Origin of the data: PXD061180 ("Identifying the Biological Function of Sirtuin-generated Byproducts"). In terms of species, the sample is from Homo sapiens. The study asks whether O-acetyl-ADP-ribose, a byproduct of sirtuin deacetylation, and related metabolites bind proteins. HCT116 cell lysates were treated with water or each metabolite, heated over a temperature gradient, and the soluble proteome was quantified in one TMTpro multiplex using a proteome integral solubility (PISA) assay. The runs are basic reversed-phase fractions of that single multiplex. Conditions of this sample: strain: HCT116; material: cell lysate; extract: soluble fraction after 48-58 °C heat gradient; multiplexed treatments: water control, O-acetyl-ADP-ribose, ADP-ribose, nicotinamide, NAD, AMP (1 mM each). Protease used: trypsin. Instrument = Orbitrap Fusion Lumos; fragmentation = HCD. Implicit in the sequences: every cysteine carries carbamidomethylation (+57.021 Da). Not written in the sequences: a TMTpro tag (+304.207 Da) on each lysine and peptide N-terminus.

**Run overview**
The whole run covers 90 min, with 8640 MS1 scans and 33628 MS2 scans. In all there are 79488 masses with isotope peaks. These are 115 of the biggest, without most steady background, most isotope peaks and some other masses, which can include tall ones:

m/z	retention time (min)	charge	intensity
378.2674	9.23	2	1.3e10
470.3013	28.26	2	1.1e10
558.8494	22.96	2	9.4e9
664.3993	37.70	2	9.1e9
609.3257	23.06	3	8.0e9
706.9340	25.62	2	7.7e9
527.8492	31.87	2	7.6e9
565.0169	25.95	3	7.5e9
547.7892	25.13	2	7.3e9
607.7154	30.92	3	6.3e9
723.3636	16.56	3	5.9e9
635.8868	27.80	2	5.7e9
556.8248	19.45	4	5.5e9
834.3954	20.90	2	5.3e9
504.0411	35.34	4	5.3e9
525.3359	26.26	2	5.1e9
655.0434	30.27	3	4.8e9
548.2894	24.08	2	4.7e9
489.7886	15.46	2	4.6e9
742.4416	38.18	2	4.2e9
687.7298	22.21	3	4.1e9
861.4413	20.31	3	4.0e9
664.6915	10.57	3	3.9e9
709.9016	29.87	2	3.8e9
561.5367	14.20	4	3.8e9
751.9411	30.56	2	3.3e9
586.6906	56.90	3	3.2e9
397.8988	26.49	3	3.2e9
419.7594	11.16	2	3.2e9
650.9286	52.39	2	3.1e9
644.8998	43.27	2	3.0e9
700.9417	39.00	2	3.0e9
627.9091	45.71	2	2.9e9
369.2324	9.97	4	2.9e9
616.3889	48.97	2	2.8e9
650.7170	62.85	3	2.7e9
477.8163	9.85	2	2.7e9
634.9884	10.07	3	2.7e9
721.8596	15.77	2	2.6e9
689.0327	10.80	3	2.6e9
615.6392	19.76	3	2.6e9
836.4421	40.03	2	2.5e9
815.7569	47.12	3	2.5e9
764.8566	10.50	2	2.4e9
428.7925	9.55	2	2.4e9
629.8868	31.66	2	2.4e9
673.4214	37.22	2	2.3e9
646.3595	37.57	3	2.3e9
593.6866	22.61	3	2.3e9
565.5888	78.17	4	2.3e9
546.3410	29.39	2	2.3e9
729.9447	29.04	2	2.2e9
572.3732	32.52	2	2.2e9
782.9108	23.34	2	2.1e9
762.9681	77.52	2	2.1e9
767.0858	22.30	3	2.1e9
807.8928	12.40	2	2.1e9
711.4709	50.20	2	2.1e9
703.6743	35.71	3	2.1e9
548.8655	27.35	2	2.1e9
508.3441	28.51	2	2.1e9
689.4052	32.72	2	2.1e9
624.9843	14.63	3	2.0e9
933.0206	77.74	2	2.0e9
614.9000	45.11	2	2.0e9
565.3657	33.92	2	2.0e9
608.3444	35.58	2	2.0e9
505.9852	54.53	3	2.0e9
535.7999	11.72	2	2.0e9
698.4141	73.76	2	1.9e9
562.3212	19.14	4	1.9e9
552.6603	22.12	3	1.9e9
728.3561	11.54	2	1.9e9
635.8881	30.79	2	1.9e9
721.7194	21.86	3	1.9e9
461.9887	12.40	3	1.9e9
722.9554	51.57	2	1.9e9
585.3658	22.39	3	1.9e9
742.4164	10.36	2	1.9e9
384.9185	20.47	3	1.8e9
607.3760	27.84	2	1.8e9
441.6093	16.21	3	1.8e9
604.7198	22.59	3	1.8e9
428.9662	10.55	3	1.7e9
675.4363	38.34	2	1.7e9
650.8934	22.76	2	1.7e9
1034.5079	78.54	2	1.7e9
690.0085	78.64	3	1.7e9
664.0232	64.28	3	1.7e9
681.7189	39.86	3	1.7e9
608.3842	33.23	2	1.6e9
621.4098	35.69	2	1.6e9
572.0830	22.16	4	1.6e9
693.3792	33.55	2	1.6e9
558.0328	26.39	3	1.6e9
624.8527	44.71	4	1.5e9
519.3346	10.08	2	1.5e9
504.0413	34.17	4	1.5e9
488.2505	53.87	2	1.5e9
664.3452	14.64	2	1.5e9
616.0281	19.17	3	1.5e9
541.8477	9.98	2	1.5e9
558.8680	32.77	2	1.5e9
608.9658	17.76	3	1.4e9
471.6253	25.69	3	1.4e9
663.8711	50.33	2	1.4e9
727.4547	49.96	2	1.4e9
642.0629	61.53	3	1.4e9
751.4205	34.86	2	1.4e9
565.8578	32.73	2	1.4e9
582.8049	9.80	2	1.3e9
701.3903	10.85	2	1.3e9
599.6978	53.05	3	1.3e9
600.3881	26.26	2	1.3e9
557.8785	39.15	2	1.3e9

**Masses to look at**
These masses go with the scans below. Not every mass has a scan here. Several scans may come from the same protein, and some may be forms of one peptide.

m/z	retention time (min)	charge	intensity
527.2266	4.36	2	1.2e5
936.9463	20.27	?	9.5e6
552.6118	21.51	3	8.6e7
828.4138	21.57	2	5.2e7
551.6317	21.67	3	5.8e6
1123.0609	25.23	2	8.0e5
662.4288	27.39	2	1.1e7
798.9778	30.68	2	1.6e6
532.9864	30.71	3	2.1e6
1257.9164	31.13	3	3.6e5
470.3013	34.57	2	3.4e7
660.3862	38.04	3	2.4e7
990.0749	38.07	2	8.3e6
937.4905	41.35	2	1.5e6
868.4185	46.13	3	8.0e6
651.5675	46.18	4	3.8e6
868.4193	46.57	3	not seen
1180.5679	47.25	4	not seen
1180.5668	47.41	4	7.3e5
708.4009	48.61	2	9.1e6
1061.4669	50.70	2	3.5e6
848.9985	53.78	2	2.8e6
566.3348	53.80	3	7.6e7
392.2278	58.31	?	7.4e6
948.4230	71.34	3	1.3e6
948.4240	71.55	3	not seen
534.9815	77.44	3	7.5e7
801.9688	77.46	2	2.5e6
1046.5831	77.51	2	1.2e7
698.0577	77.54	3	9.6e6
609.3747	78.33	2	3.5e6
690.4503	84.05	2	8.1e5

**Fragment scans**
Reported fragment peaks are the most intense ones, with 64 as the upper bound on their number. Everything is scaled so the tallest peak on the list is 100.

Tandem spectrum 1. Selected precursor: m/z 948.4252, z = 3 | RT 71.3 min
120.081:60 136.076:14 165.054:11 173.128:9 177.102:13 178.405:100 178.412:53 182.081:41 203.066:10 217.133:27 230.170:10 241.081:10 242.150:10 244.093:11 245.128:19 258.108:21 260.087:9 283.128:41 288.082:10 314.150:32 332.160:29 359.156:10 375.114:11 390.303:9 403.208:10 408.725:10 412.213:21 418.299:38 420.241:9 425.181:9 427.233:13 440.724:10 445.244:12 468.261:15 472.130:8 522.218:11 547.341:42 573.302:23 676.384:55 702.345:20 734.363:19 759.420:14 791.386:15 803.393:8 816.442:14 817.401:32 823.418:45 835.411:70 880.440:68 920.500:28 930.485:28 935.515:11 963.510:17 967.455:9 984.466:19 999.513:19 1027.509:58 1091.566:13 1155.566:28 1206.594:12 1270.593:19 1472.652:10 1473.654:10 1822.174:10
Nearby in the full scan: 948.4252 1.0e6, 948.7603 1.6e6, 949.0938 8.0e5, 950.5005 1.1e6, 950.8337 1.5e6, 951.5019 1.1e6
Suggested sequence: LEEM[+15.9949]GFQDSDGDSQPFSLQETY (0.99)
From: Septin-8 (SEPTIN8, Q92599)
Peak identities:
immonium F 120.081
immonium Y 136.076
y(1) 182.081
int. SDG 260.087
y(2) 283.128
int. DGD 288.082
int. PFS-H2O 314.150
int. PFS 332.160
int. QET 359.156
int. DSDG 375.114
a(1) 390.303
b(1) 418.299
int. PFSL 445.244
y(4)-H2O 522.218
b(2) 547.341
int. PFSLQ 573.302
b(3) 676.384
int. PFSLQE 702.345
b(4)-CH4SO 759.420
b(5)-CH4SO 816.442
b(4) 823.418
b(5) 880.440
b(6)-CH4SO 963.510
y(8) 984.466
a(6) 999.513
b(6) 1027.509
b(7)-CH4SO 1091.566
b(7) 1155.566
b(8)-CH4SO 1206.594
b(8) 1270.593
b(10) 1472.652
b(10) M+1 1473.654

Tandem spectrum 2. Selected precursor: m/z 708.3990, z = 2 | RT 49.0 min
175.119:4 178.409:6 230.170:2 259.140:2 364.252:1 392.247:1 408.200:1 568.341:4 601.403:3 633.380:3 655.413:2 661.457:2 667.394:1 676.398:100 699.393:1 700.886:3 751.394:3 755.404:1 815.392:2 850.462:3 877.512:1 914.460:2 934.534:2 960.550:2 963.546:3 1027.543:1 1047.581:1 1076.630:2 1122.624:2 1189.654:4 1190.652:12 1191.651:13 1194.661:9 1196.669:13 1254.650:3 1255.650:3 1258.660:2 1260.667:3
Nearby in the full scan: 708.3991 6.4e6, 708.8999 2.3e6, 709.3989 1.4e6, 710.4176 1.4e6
Suggested sequence: SM[+15.9949]FEVILTR (0.90)
From: Cytoplasmic FMR1-interacting protein 1 (CYFIP1, Q7L576) (or a close relative)
Peak identities:
y(1) 175.119
y(2)-NH3 259.140
a(1) 364.252
b(1) 392.247
y(5) 601.403
precursor-CH4SO++ 676.398
precursor-H2O++ 699.393
b(4)-CH4SO 751.394
b(4) 815.392
b(5)-CH4SO 850.462
y(7) 877.512
b(5) 914.460
y(8)-CH4SO 960.550
b(6)-CH4SO 963.546
b(6) 1027.543
b(7)-CH4SO 1076.630
b(7)-H2O 1122.624

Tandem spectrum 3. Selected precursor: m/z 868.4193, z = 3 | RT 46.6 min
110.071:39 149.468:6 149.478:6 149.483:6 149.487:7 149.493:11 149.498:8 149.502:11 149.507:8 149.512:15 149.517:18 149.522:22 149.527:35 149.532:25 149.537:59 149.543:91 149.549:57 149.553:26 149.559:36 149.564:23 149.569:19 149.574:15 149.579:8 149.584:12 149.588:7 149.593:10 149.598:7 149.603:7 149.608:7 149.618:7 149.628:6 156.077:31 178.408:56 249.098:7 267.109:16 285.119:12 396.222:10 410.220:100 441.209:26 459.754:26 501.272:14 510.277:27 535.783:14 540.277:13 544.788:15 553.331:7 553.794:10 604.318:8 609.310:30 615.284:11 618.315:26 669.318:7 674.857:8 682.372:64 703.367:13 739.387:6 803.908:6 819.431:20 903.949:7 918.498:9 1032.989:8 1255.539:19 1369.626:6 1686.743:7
Suggested sequence: TFEHVTSEIGAEEAEEVGVEH (0.99)
From: 26S proteasome non-ATPase regulatory subunit 7 (PSMD7, P51665)
Peak identities:
immonium H 110.071
y(1) 156.077
y(2)-H2O 267.109
y(2) 285.119
b(4)++ 410.220
y(4) 441.209
b(5)++ 459.754
b(6)-H2O++ 501.272
b(6)++ 510.277
y(5) 540.277
b(7)-H2O++ 544.788
b(2) 553.331
b(7)++ 553.794
b(8)-H2O++ 609.310
b(8)++ 618.315
y(6) 669.318
b(9)++ 674.857
b(3) 682.372
b(10)++ 703.367
b(4) 819.431
b(5) 918.498
y(12) 1255.539

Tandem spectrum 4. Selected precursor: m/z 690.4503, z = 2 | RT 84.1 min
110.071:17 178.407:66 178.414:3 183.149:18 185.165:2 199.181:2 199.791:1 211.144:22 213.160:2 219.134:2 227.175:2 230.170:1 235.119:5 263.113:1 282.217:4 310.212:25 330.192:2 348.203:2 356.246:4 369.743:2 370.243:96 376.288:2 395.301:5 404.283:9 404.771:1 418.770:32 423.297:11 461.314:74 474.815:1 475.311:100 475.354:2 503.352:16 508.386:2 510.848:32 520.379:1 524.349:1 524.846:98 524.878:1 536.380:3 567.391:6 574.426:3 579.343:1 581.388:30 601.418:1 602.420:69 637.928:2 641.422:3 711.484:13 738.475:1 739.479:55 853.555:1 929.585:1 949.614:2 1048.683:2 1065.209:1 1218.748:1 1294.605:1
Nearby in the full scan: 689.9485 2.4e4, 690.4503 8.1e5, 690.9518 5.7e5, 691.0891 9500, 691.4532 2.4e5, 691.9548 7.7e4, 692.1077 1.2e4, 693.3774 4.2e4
Suggested sequence: VVVHPLVLLS (0.99)
From: 26S proteasome non-ATPase regulatory subunit 7 (PSMD7, P51665)
Peak identities:
immonium H 110.071
int. PL-CO 183.149
int. LV-CO 185.165
int. LL-CO 199.181
int. PL 211.144
int. LV 213.160
y(2) 219.134
int. LL 227.175
int. HP 235.119
int. PLV 310.212
int. HPL 348.203
a(1) 376.288
b(1) 404.283
b(5)++ 418.770
int. PLVL 423.297
b(6)++ 475.311
a(2) 475.354
b(2) 503.352
b(7)++ 524.846
int. PLVLL 536.380
a(3) 574.426
b(8)++ 581.388
b(3) 602.420
b(9)++ 637.928
y(6) 641.422
a(4) 711.484
b(4) 739.479
b(6) 949.614
b(7) 1048.683

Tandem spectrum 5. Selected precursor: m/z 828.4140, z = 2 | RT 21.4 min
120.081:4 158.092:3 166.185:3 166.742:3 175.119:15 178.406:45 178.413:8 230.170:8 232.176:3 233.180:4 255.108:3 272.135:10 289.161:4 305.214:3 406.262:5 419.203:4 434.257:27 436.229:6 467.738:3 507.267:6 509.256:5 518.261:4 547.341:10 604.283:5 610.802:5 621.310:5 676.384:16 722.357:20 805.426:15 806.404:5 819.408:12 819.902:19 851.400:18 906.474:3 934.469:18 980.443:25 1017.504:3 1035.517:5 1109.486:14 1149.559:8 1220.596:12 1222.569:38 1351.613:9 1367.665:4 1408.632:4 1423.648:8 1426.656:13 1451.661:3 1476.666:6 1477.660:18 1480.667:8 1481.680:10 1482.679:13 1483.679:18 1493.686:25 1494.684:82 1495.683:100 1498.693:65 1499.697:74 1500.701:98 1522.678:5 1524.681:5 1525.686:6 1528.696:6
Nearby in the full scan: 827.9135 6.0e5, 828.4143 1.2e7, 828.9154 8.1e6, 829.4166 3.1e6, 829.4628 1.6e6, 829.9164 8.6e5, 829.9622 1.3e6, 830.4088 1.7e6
Suggested sequence: ELEEETNAFNR (0.99)
From: Septin-8 (SEPTIN8, Q92599)
Peak identities:
immonium F 120.081
y(1)-NH3 158.092
y(1) 175.119
y(2)-NH3 272.135
y(2) 289.161
cleaved tag 305.214
a(1) 406.262
y(3)-NH3 419.203
b(1) 434.257
y(3) 436.229
y(4) 507.267
b(2) 547.341
y(5)-NH3 604.283
y(5) 621.310
b(3) 676.384
y(6) 722.357
b(4) 805.426
precursor-H2O++ 819.408
precursor-NH3++ 819.902
y(7) 851.400
a(5) 906.474
b(5) 934.469
y(8) 980.443
b(6)-H2O 1017.504
b(6) 1035.517
y(9) 1109.486
b(7) 1149.559
b(8) 1220.596
y(10) 1222.569
b(9) 1367.665

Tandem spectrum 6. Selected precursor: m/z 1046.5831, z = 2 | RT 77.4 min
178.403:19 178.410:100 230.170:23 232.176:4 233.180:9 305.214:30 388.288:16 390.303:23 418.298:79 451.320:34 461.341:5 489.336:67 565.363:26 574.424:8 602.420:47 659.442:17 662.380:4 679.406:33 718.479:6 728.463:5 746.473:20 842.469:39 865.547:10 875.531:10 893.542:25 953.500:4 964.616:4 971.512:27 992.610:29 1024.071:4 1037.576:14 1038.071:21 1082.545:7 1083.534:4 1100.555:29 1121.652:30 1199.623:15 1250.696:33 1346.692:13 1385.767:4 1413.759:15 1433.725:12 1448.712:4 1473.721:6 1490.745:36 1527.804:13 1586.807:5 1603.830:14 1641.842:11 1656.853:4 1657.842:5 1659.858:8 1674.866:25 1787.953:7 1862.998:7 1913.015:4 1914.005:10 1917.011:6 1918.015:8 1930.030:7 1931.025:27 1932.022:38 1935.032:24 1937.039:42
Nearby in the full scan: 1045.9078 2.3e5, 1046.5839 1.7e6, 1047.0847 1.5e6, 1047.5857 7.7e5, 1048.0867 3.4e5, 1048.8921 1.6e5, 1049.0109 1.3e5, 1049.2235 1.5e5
Suggested sequence: LALGSFVEEYNNK (0.99)
From: DDB1- and CUL4-associated factor 7 (DCAF7, P61962)
Peak identities:
cleaved tag 305.214
a(1) 390.303
b(1) 418.298
y(1) 451.320
a(2) 461.341
b(2) 489.336
y(2) 565.363
a(3) 574.424
b(3) 602.420
b(4) 659.442
y(3)-NH3 662.380
y(3) 679.406
a(5) 718.479
b(5)-H2O 728.463
b(5) 746.473
y(4) 842.469
a(6) 865.547
b(6)-H2O 875.531
b(6) 893.542
y(5)-H2O 953.500
a(7) 964.616
y(5) 971.512
b(7) 992.610
precursor-H2O++ 1037.576
precursor-NH3++ 1038.071
y(6)-H2O 1082.545
y(6)-NH3 1083.534
y(6) 1100.555
b(8) 1121.652
y(7) 1199.623
b(9) 1250.696
y(8) 1346.692
a(10) 1385.767
b(10) 1413.759
y(9) 1433.725
y(10)-NH3 1473.721
y(10) 1490.745
b(11) 1527.804
y(11)-NH3 1586.807
y(11) 1603.830
b(12) 1641.842
y(12)-H2O 1656.853
y(12)-NH3 1657.842
y(12) 1674.866

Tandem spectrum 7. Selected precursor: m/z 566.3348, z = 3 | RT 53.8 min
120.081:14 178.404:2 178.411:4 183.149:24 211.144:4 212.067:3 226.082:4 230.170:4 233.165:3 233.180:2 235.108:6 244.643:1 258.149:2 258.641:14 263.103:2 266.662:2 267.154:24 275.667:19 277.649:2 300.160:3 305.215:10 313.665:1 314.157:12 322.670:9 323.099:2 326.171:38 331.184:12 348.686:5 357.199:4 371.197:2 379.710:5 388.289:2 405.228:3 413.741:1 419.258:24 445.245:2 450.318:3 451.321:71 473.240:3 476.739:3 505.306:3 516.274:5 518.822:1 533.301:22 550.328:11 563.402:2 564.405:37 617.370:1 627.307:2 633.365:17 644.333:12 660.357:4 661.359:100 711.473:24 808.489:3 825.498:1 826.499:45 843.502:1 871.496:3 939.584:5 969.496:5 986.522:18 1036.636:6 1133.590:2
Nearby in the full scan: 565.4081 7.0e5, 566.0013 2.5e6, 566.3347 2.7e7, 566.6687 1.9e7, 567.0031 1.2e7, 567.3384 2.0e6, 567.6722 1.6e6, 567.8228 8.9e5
Suggested sequence: NNQPIDFLK (0.99)
From: Bleomycin hydrolase (BLMH, Q13867)
Peak identities:
immonium F 120.081
int. PI-CO 183.149
int. PI 211.144
int. DF-CO 235.108
int. DF 263.103
cleaved tag 305.215
int. PID 326.171
b(1) 419.258
y(1) 451.321
int. PIDF 473.240
a(2) 505.306
b(2)-NH3 516.274
y(6)++ 518.822
b(2) 533.301
y(2) 564.405
a(3) 633.365
b(3)-NH3 644.333
b(3) 661.359
y(3) 711.473
y(4)-H2O 808.489
y(4) 826.499
a(5) 843.502
b(5) 871.496
y(5) 939.584
b(6)-NH3 969.496
b(6) 986.522
y(6) 1036.636
b(7) 1133.590

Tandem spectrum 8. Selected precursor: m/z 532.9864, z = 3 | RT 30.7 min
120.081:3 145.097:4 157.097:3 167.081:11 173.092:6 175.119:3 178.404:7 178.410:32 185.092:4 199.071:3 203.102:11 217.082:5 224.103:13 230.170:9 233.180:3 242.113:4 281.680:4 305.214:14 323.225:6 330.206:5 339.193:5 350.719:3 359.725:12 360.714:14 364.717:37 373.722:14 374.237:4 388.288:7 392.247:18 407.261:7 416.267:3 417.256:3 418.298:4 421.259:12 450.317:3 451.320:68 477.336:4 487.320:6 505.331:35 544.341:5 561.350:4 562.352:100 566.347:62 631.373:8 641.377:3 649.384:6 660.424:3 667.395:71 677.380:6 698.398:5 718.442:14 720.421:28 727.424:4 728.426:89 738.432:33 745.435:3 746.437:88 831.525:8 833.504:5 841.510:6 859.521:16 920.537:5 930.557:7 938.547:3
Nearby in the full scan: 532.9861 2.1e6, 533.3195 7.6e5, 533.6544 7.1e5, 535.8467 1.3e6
Suggested sequence: SLGPSLATDK (0.99)
From: Thioredoxin-related transmembrane protein 1 (TMX1, Q9H3N1)
Peak identities:
int. AT-CO 145.097
int. PS-CO 157.097
int. PS-H2O 167.081
int. AT 173.092
int. PS 185.092
int. TD-H2O 199.071
int. TD 217.082
int. GPS-H2O 224.103
int. GPS 242.113
cleaved tag 305.214
y(4)-H2O++ 360.714
b(1) 392.247
y(5)-H2O++ 417.256
y(1) 451.320
a(2) 477.336
b(2)-H2O 487.320
b(2) 505.331
b(3)-H2O 544.341
b(3) 562.352
y(2) 566.347
y(3)-H2O 649.384
y(3) 667.395
a(5) 718.442
y(4)-H2O 720.421
b(5)-H2O 728.426
y(4) 738.432
b(5) 746.437
a(6) 831.525
y(5)-H2O 833.504
b(6)-H2O 841.510
b(6) 859.521
y(6)-H2O 920.537
b(7) 930.557
y(6) 938.547

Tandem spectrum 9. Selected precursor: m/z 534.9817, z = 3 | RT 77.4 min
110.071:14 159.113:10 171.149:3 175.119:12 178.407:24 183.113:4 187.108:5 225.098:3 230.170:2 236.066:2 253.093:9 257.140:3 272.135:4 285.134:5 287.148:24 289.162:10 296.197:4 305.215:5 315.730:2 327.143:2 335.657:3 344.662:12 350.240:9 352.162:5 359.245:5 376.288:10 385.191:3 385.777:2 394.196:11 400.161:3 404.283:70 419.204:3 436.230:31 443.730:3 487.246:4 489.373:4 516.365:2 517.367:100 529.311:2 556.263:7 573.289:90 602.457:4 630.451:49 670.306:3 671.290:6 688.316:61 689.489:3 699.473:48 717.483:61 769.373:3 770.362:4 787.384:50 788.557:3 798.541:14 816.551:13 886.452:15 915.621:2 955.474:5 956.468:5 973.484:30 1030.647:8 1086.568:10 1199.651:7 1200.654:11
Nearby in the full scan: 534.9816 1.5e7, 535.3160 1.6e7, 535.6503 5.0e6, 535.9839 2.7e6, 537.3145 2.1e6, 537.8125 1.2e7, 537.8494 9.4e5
Suggested sequence: VLLSVVDHFNR (0.99)
From: 26S proteasome non-ATPase regulatory subunit 7 (PSMD7, P51665)
Peak identities:
immonium H 110.071
int. SV-CO 159.113
y(1) 175.119
int. SV 187.108
int. DH-CO 225.098
int. DH 253.093
int. HF-CO 257.140
y(2)-NH3 272.135
int. HF 285.134
y(4)++ 287.148
y(2) 289.162
cleaved tag 305.215
y(5)-H2O++ 335.657
y(5)++ 344.662
int. VDH 352.162
a(1) 376.288
y(6)-H2O++ 385.191
y(6)++ 394.196
int. DHF 400.161
b(1) 404.283
y(3)-NH3 419.204
y(3) 436.230
y(7)++ 443.730
y(8)++ 487.246
a(2) 489.373
b(2) 517.367
y(4)-NH3 556.263
y(4) 573.289
a(3) 602.457
b(3) 630.451
y(5)-H2O 670.306
y(5)-NH3 671.290
y(5) 688.316
a(4) 689.489
b(4)-H2O 699.473
b(4) 717.483
y(6)-H2O 769.373
y(6)-NH3 770.362
y(6) 787.384
a(5) 788.557
b(5)-H2O 798.541
b(5) 816.551
y(7) 886.452
b(6) 915.621
y(8)-H2O 955.474
y(8) 973.484
b(7) 1030.647
y(9) 1086.568
y(10) 1199.651

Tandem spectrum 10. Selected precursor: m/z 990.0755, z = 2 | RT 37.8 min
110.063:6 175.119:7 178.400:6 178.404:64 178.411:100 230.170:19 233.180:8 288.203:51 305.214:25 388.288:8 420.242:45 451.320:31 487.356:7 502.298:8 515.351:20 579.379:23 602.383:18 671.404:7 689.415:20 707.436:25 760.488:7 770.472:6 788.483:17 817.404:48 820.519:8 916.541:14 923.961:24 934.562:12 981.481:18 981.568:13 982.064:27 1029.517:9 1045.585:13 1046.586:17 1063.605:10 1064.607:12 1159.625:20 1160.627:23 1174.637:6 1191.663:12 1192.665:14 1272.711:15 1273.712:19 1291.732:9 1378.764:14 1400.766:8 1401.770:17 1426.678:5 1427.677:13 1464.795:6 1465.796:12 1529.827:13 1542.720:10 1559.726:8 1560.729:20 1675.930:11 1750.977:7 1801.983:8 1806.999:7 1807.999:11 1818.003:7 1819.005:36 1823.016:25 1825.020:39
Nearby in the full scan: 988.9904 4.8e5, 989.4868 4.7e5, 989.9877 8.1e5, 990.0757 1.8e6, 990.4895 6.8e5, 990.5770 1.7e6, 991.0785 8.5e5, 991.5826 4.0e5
Suggested sequence: PLSSVQENIQQK (0.99)
From: Kinesin-like protein KIF11 (KIF11, P52732)
Peak identities:
cleaved tag 305.214
y(1) 451.320
a(2) 487.356
b(2) 515.351
y(2) 579.379
b(3) 602.383
b(4)-H2O 671.404
b(4) 689.415
y(3) 707.436
a(5) 760.488
b(5)-H2O 770.472
b(5) 788.483
y(4) 820.519
b(6) 916.541
y(5) 934.562
precursor-NH3++ 981.568
precursor-NH3++ M+1 982.064
b(7) 1045.585
y(6)-NH3 1046.586
y(6) 1063.605
y(6) M+1 1064.607
b(8) 1159.625
b(8) M+1 1160.627
y(7)-NH3 1174.637
y(7) 1191.663
y(7) M+1 1192.665
b(9) 1272.711
y(8)-NH3 1273.712
b(10) 1400.766
y(10) 1464.795

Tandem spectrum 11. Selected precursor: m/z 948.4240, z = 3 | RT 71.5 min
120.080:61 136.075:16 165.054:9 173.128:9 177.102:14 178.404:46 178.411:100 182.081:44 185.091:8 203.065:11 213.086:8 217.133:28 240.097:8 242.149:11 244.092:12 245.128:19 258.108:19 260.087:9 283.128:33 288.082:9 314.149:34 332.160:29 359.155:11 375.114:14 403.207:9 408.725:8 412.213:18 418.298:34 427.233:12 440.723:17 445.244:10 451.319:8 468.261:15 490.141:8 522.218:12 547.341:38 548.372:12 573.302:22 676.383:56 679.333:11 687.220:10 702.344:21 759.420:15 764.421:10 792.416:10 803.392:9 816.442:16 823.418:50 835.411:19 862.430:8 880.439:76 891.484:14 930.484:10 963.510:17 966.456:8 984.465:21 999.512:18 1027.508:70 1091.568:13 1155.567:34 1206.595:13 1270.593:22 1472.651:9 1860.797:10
Same precursor as scan 1 and at about the same time. The peaks in common include scan 1's b(5), b(6), b(7), b(8), b(10), y(1), y(2) and y(8).
Suggested sequence: LEEM[+15.9949]GFQDSDGDSQPFSLQETY (0.99)
From: Septin-8 (SEPTIN8, Q92599)
Peak identities:
immonium F 120.080
immonium Y 136.075
y(1) 182.081
int. DS 203.065
int. PF-CO 217.133
int. QE-H2O 240.097
int. LQ 242.149
int. QD 244.092
int. PF 245.128
int. QE 258.108
int. SDG 260.087
y(2) 283.128
int. DGD 288.082
int. PFS-H2O 314.149
int. PFS 332.160
int. QET 359.155
int. DSDG 375.114
b(1) 418.298
int. PFSL 445.244
y(4)-H2O 522.218
b(2) 547.341
int. PFSLQ 573.302
b(3) 676.383
int. PFSLQE 702.344
b(4)-CH4SO 759.420
b(5)-CH4SO 816.442
b(4) 823.418
b(5)-H2O 862.430
b(5) 880.439
b(6)-CH4SO 963.510
y(8)-H2O 966.456
y(8) 984.465
a(6) 999.512
b(6) 1027.508
b(7)-CH4SO 1091.568
b(7) 1155.567
b(8)-CH4SO 1206.595
b(8) 1270.593
b(10) 1472.651

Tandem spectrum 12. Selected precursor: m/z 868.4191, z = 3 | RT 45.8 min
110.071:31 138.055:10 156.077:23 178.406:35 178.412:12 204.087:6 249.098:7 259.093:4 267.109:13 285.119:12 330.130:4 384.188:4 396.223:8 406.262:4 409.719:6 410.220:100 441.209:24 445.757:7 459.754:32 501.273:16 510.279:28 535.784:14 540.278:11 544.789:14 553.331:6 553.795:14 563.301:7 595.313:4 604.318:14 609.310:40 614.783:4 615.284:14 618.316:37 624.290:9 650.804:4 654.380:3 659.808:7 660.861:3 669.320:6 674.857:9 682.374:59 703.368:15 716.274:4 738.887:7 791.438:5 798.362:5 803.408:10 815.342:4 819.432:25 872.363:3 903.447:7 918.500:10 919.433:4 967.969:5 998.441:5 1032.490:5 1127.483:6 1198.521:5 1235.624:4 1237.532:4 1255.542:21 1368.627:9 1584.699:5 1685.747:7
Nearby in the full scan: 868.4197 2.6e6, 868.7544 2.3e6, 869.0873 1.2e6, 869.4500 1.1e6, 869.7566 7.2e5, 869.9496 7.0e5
Same precursor as scan 3. The peaks in common include that scan's b(9)++, b(10)++, y(1), y(2), y(4), y(5), y(6) and y(12).
Suggested sequence: TFEHVTSEIGAEEAEEVGVEH (0.99)
From: 26S proteasome non-ATPase regulatory subunit 7 (PSMD7, P51665)
Peak identities:
immonium H 110.071
y(1) 156.077
int. EE 259.093
y(2)-H2O 267.109
y(2) 285.119
int. AEE 330.130
y(3) 384.188
b(1) 406.262
b(4)++ 410.220
y(4) 441.209
b(5)++ 459.754
b(6)-H2O++ 501.273
b(6)++ 510.279
y(5) 540.278
b(7)-H2O++ 544.789
b(2) 553.331
b(7)++ 553.795
b(8)-H2O++ 609.310
b(8)++ 618.316
a(3) 654.380
y(6) 669.320
b(9)++ 674.857
b(3) 682.374
b(10)++ 703.368
b(11)++ 738.887
a(4) 791.438
y(7) 798.362
b(12)++ 803.408
b(4) 819.432
b(14)++ 903.447
b(5) 918.500
b(15)++ 967.969
y(9) 998.441
b(16)++ 1032.490
y(10) 1127.483
y(11) 1198.521
b(8) 1235.624
y(12)-H2O 1237.532
y(12) 1255.542
y(13) 1368.627
y(15) 1584.699
y(16) 1685.747

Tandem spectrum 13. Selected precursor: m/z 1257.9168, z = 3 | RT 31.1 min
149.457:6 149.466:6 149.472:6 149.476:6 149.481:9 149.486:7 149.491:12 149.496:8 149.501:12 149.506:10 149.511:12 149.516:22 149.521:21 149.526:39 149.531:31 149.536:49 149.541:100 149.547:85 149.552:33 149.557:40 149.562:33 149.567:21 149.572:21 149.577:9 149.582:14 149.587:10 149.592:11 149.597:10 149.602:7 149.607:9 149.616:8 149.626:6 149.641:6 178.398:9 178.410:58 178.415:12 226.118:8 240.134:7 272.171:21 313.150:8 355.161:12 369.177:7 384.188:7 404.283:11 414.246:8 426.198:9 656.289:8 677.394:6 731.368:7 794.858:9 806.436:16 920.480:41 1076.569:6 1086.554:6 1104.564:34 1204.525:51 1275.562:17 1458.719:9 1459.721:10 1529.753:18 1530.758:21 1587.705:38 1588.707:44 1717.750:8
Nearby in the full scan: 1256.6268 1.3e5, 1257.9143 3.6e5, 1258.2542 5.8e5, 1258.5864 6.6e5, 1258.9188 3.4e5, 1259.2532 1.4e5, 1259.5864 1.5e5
Suggested sequence: VSWENPSPQEAPAAESAEPSQAPCSETSEAAPR (0.90)
From: Pleckstrin homology domain-containing family O member 2 (PLEKHO2, Q8TD55)
Peak identities:
int. APA 240.134
y(2) 272.171
int. SPQ 313.150
int. PQE 355.161
int. EAPA 369.177
int. PSQA 384.188
b(1) 404.283
y(4) 414.246
int. PQEA 426.198
b(3) 677.394
y(7) 731.368
b(4) 806.436
b(5) 920.480
a(7) 1076.569
b(7)-H2O 1086.554
b(7) 1104.564
y(11) 1204.525
y(12) 1275.562
b(10) 1458.719
b(10) M+1 1459.721
b(11) 1529.753
b(11) M+1 1530.758
y(15) 1587.705
y(15) M+1 1588.707

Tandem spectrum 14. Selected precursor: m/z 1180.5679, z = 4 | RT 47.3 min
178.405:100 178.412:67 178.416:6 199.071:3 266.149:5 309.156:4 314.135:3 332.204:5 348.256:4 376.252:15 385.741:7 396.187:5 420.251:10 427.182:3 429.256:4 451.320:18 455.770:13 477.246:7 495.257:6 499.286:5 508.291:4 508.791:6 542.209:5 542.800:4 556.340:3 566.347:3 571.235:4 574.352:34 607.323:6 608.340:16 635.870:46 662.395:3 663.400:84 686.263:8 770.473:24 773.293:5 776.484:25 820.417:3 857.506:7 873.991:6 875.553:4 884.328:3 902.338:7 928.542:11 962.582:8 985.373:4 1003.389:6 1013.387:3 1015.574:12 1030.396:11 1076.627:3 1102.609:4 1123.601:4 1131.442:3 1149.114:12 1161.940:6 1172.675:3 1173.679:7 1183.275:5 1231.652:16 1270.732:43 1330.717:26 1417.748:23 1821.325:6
Suggested sequence: APTPVSASSEVSPESQEDSETPAEEDSGSEQPPNSVLPDK (0.90)
From: Pleckstrin homology domain-containing family O member 2 (PLEKHO2, Q8TD55)
Peak identities:
int. PPN 309.156
int. SPE 314.135
y(3)++ 332.204
a(1) 348.256
b(1) 376.252
int. PPNS 396.187
int. PAEE 427.182
y(1) 451.320
int. PPNSV 495.257
int. PAEED 542.209
b(3)-H2O 556.340
y(2) 566.347
int. PESQE 571.235
b(3) 574.352
int. PPNSVL 608.340
y(9)++ 635.870
y(3) 663.400
int. PESQED 686.263
b(5) 770.473
y(4) 776.484
b(6) 857.506
y(5) 875.553
b(7) 928.542
y(6) 962.582
b(8) 1015.574
y(7) 1076.627
b(9) 1102.609
y(8) 1173.679
b(10) 1231.652
y(9) 1270.732
b(11) 1330.717
b(12) 1417.748

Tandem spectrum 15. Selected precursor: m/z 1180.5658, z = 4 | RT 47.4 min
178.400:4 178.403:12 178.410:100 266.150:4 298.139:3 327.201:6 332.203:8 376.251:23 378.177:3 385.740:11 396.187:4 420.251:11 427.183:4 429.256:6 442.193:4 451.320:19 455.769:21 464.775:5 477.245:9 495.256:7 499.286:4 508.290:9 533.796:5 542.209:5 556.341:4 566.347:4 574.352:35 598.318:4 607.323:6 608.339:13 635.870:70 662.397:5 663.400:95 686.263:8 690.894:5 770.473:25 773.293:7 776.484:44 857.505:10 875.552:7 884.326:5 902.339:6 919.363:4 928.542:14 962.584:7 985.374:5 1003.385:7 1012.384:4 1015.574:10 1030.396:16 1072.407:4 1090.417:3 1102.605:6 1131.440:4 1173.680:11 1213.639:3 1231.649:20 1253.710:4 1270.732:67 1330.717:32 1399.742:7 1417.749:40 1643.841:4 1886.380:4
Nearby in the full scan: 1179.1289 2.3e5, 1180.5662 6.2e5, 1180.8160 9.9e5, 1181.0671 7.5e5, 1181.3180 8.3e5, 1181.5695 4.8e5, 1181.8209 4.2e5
The same precursor as scan 14 and at about the same time. The peaks in common include that scan's y(3), y(3)++, y(4), y(5), y(6), y(8), y(9) and y(9)++.
Suggested sequence: APTPVSASSEVSPESQEDSETPAEEDSGSEQPPNSVLPDK (0.90)
From: Pleckstrin homology domain-containing family O member 2 (PLEKHO2, Q8TD55)
Peak identities:
int. PAE 298.139
y(3)++ 332.203
b(1) 376.251
int. PPNS 396.187
int. PAEE 427.183
int. PESQ 442.193
y(1) 451.320
int. PPNSV 495.256
int. PAEED 542.209
b(3)-H2O 556.341
y(2) 566.347
b(3) 574.352
int. PPNSVL 608.339
y(9)++ 635.870
y(3) 663.400
int. PESQED 686.263
y(10)-H2O++ 690.894
b(5) 770.473
y(4) 776.484
b(6) 857.505
y(5) 875.552
b(7) 928.542
y(6) 962.584
b(8) 1015.574
b(9) 1102.605
y(8) 1173.680
b(10)-H2O 1213.639
b(10) 1231.649
y(9)-NH3 1253.710
y(9) 1270.732
b(11) 1330.717
b(12)-H2O 1399.742
b(12) 1417.749
b(14) 1643.841

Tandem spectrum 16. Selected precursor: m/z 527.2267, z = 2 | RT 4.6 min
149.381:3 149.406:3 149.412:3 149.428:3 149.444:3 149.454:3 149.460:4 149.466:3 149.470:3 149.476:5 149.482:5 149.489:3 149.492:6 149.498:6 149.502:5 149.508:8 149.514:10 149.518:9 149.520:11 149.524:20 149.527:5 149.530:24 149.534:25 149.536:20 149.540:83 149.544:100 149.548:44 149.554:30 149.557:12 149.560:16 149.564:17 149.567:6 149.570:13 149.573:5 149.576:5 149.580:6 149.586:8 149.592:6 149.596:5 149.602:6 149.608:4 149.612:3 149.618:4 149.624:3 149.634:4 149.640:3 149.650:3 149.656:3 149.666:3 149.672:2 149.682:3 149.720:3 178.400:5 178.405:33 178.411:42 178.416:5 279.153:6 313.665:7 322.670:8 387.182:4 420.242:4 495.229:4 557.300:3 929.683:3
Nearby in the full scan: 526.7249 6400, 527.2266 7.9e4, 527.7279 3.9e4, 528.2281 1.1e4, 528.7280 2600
Suggested sequence: no peptide assigned

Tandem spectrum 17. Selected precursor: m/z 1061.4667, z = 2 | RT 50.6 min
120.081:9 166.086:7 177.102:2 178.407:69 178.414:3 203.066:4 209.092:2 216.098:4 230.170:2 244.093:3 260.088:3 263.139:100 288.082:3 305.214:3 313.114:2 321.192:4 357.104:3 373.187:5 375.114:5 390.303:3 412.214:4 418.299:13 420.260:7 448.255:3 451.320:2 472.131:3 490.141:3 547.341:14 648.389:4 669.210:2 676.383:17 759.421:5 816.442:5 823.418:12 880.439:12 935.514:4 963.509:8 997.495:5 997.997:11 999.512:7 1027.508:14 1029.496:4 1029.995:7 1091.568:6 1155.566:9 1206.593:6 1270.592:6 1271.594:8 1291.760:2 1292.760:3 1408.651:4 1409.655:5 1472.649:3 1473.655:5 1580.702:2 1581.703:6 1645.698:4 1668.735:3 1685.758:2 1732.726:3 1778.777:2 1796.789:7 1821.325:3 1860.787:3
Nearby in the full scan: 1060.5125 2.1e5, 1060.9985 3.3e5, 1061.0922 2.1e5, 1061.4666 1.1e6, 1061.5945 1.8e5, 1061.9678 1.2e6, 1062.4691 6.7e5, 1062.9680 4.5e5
Against scan 11, this peptide measures about 721.33 Da lighter. Shared peaks include scan 11's b(2), b(3), b(4), b(5), b(6), b(7), b(8) and b(10). Moved by the same mass: that scan's y(8) to 263.139 (y(2) here).
Suggested sequence: LEEM[+15.9949]GFQDSDGDSQPF (0.99)
From: Septin-8 (SEPTIN8, Q92599)
Peak identities:
immonium F 120.081
y(1) 166.086
int. DS 203.066
int. SQ 216.098
int. QD 244.093
int. SDG 260.088
y(2) 263.139
int. DGD 288.082
cleaved tag 305.214
y(3)-H2O 373.187
int. DSDG 375.114
a(1) 390.303
b(1) 418.299
b(2) 547.341
a(3) 648.389
b(3) 676.383
b(4)-CH4SO 759.421
b(5)-CH4SO 816.442
b(4) 823.418
b(5) 880.439
b(6)-CH4SO 963.509
a(6) 999.512
b(6) 1027.508
b(7)-CH4SO 1091.568
b(7) 1155.566
b(8)-CH4SO 1206.593
b(8) 1270.592
b(8) M+1 1271.594
b(10)-CH4SO 1408.651
b(10)-CH4SO M+1 1409.655
b(10) 1472.649
b(10) M+1 1473.655
b(12)-CH4SO 1580.702

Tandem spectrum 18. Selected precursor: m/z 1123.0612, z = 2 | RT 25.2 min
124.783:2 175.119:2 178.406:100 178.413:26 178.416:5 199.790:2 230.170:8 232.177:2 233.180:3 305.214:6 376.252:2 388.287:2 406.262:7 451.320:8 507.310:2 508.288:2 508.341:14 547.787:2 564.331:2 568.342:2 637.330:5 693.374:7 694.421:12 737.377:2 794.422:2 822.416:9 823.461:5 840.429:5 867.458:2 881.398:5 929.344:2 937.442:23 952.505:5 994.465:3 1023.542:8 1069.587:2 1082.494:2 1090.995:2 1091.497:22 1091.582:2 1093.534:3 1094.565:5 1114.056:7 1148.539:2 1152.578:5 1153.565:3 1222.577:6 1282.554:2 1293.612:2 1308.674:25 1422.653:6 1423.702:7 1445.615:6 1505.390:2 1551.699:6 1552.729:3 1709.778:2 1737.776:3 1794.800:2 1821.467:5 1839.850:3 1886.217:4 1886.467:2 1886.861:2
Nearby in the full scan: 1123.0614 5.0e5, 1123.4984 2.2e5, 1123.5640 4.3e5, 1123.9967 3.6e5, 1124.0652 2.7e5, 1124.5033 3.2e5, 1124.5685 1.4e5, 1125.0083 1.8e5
Suggested sequence: TTGEEN[+0.9840]GVEAEEWGK (0.99)
From: Dynamin-1-like protein (DNM1L, O00429)
Peak identities:
cleaved tag 305.214
b(1) 406.262
y(1) 451.320
b(2) 507.310
y(2) 508.341
b(3) 564.331
b(4) 693.374
y(3) 694.421
a(5) 794.422
b(5) 822.416
y(4) 823.461
b(6) 937.442
y(5) 952.505
b(7) 994.465
y(6) 1023.542
b(8) 1093.534
precursor-H2O++ 1114.056
y(7) 1152.578
b(9) 1222.577
b(10) 1293.612
y(9) 1308.674
b(11) 1422.653
y(10) 1423.702
b(12) 1551.699
a(13) 1709.778
b(13) 1737.776
b(14) 1794.800
y(14) 1839.850

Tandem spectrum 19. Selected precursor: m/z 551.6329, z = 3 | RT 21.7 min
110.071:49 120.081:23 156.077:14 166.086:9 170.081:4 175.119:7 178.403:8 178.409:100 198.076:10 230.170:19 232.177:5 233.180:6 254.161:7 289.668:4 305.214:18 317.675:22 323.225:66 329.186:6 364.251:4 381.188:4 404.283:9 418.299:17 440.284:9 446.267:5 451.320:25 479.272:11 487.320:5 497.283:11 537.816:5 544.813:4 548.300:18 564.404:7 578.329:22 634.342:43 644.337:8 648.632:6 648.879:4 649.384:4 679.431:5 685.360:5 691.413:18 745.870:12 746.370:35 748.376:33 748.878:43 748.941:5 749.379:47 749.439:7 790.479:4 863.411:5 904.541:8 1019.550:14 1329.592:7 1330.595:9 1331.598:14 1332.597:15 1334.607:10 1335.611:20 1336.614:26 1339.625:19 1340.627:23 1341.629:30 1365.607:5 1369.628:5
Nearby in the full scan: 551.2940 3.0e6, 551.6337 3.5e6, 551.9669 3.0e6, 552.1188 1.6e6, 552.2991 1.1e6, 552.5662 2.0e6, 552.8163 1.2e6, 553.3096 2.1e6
Suggested sequence: ICLVNDPRPQH (0.99)
From: Bleomycin hydrolase (BLMH, Q13867)
Peak identities:
immonium H 110.071
y(1) 156.077
cleaved tag 305.214
y(5)++ 317.675
y(3) 381.188
b(1) 418.299
int. PRPQ 479.272
b(2) 578.329
y(5) 634.342
b(3) 691.413
b(4) 790.479
y(7) 863.411
b(6) 1019.550

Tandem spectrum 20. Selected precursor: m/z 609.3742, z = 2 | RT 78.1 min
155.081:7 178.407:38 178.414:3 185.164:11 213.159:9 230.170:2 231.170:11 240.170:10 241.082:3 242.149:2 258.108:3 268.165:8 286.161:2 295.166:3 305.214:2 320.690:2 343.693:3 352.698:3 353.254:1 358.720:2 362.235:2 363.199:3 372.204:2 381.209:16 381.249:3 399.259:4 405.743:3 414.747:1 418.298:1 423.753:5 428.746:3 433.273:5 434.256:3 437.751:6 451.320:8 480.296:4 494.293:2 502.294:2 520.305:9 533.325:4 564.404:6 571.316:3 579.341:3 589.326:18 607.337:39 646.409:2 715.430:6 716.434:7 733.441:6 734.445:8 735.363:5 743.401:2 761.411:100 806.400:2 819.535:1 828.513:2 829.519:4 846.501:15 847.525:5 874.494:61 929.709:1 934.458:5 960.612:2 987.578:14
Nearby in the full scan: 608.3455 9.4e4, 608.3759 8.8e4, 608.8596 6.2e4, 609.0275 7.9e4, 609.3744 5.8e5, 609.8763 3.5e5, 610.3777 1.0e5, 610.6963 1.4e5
Suggested sequence: GASSPGILVL (0.99)
From: Isoform 1 of Rho guanine nucleotide exchange factor 7 (ARHGEF7, Q14155-1) (or a close relative)
Peak identities:
int. PG 155.081
y(2)-H2O 213.159
y(2) 231.170
int. PGI 268.165
cleaved tag 305.214
b(1) 362.235
int. PGIL 381.249
b(2) 433.273
b(3)-H2O 502.294
b(3) 520.305
a(4) 579.341
b(4)-H2O 589.326
b(4) 607.337
b(6)-H2O 743.401
b(6) 761.411
a(7) 846.501
b(7) 874.494
b(8) 987.578

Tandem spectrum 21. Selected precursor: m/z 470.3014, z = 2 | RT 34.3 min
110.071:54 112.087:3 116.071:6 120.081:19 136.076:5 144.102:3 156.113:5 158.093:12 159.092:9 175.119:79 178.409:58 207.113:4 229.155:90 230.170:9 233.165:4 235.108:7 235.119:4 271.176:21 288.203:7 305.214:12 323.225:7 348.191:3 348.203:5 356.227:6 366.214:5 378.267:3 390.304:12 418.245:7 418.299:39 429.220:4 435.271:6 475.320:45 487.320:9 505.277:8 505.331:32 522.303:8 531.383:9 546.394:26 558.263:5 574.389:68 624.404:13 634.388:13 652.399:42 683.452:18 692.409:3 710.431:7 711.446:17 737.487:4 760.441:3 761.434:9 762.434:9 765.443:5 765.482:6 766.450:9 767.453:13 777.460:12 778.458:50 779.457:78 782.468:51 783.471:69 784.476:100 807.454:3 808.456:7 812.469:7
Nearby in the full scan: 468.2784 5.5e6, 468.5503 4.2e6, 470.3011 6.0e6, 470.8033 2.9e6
Suggested sequence: none found

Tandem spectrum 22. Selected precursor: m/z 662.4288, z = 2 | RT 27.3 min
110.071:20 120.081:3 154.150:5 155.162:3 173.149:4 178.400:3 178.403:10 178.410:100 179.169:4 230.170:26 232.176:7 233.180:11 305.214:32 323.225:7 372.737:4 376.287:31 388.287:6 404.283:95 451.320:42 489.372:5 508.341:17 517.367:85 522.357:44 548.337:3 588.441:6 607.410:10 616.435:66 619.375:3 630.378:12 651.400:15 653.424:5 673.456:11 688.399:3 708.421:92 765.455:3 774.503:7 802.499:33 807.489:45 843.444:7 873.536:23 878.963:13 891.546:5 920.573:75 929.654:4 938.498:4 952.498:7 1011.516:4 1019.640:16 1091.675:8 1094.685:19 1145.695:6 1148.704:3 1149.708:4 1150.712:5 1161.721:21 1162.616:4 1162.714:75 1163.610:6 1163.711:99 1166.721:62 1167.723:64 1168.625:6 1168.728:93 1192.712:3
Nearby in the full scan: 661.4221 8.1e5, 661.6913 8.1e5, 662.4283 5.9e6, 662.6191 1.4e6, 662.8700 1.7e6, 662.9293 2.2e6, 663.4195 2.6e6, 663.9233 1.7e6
Suggested sequence: VLVGEAK (0.99)
From: Methylmalonate-semialdehyde/malonate-semialdehyde dehydrogenase [acylating], mitochondrial (ALDH6A1, Q02252)
Peak identities:
cleaved tag 305.214
a(1) 376.287
b(1) 404.283
y(1) 451.320
a(2) 489.372
b(2) 517.367
y(2) 522.357
a(3) 588.441
b(3) 616.435
y(3) 651.400
precursor-H2O++ 653.424
b(4) 673.456
y(4) 708.421
a(5) 774.503
b(5) 802.499
y(5) 807.489
b(6) 873.536
y(6) 920.573

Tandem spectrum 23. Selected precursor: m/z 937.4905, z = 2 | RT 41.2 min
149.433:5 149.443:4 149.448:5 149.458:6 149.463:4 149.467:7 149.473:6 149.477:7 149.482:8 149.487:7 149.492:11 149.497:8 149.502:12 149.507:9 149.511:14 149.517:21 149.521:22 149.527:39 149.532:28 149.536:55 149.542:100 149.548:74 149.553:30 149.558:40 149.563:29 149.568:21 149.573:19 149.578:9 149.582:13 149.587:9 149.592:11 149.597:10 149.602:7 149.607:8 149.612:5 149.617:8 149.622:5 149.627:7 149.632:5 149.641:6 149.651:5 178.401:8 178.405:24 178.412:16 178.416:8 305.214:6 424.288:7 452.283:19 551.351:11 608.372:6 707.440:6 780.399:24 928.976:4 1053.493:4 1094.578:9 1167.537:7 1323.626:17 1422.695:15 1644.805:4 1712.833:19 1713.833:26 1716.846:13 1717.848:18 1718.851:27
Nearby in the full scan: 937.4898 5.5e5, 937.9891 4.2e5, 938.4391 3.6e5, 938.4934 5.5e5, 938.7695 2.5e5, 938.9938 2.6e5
Suggested sequence: FVGVNASDINYSAGR (0.90)
From: Prostaglandin reductase 3 (PTGR3, Q8N4Q0)
Peak identities:
cleaved tag 305.214
a(1) 424.288
b(1) 452.283
b(2) 551.351
b(3) 608.372
b(4) 707.440
y(7) 780.399
precursor-NH3++ 928.976
y(10) 1053.493
b(8) 1094.578
y(11) 1167.537
y(13) 1323.626
y(14) 1422.695

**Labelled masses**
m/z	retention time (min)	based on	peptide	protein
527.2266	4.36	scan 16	unknown	-
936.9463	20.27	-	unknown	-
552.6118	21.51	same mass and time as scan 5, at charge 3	ELEEETNAFNR	SEPTIN8
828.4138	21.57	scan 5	ELEEETNAFNR	SEPTIN8
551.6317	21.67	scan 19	ICLVNDPRPQH	BLMH
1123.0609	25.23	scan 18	TTGEEN[+0.9840]GVEAEEWGK	DNM1L
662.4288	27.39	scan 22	VLVGEAK	ALDH6A1
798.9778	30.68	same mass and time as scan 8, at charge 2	SLGPSLATDK	TMX1
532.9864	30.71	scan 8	SLGPSLATDK	TMX1
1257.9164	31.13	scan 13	VSWENPSPQEAPAAESAEPSQAPCSETSEAAPR	PLEKHO2
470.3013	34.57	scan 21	unknown	-
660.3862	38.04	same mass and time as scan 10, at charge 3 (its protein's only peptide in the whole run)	PLSSVQENIQQK	KIF11 (rests on one peptide)
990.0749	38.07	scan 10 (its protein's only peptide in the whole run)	PLSSVQENIQQK	KIF11 (rests on one peptide)
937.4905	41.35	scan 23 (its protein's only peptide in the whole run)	FVGVNASDINYSAGR	PTGR3 (rests on one peptide)
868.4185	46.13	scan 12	TFEHVTSEIGAEEAEEVGVEH	PSMD7
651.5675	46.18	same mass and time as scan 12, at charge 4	TFEHVTSEIGAEEAEEVGVEH	PSMD7
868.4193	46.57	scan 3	TFEHVTSEIGAEEAEEVGVEH	PSMD7
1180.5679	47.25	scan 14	APTPVSASSEVSPESQEDSETPAEEDSGSEQPPNSVLPDK	PLEKHO2
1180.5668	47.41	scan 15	APTPVSASSEVSPESQEDSETPAEEDSGSEQPPNSVLPDK	PLEKHO2
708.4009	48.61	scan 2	SM[+15.9949]FEVILTR	CYFIP1 (or a close relative)
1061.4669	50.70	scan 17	LEEM[+15.9949]GFQDSDGDSQPF	SEPTIN8
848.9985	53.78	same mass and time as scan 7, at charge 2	NNQPIDFLK	BLMH
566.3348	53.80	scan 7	NNQPIDFLK	BLMH
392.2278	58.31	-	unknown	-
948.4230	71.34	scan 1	LEEM[+15.9949]GFQDSDGDSQPFSLQETY	SEPTIN8
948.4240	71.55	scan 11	LEEM[+15.9949]GFQDSDGDSQPFSLQETY	SEPTIN8
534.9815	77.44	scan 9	VLLSVVDHFNR	PSMD7
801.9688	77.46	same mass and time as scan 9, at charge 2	VLLSVVDHFNR	PSMD7
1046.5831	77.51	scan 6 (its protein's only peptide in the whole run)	LALGSFVEEYNNK	DCAF7 (rests on one peptide)
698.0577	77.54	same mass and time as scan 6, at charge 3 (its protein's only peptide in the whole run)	LALGSFVEEYNNK	DCAF7 (rests on one peptide)
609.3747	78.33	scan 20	GASSPGILVL	ARHGEF7 (or a close relative)
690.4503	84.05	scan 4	VVVHPLVLLS	PSMD7

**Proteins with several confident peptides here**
- Scans 1, 5, 11 and 17: 3 peptides of Septin-8 (SEPTIN8, Q92599). These scans cover residues 305-326 and 390-400 of its 483 residues.
- Scans 3, 4, 9 and 12: 3 peptides of 26S proteasome non-ATPase regulatory subunit 7 (PSMD7, P51665). These scans cover residues 9-25 and 154-174 of its 324 residues.
- Scans 7 and 19: 2 peptides of Bleomycin hydrolase (BLMH, Q13867). These scans cover residues 268-278 and 301-309 of its 455 residues.
- Scans 13, 14 and 15: 2 peptides of Pleckstrin homology domain-containing family O member 2 (PLEKHO2, Q8TD55). These scans cover residues 230-269 and 272-304 of its 490 residues.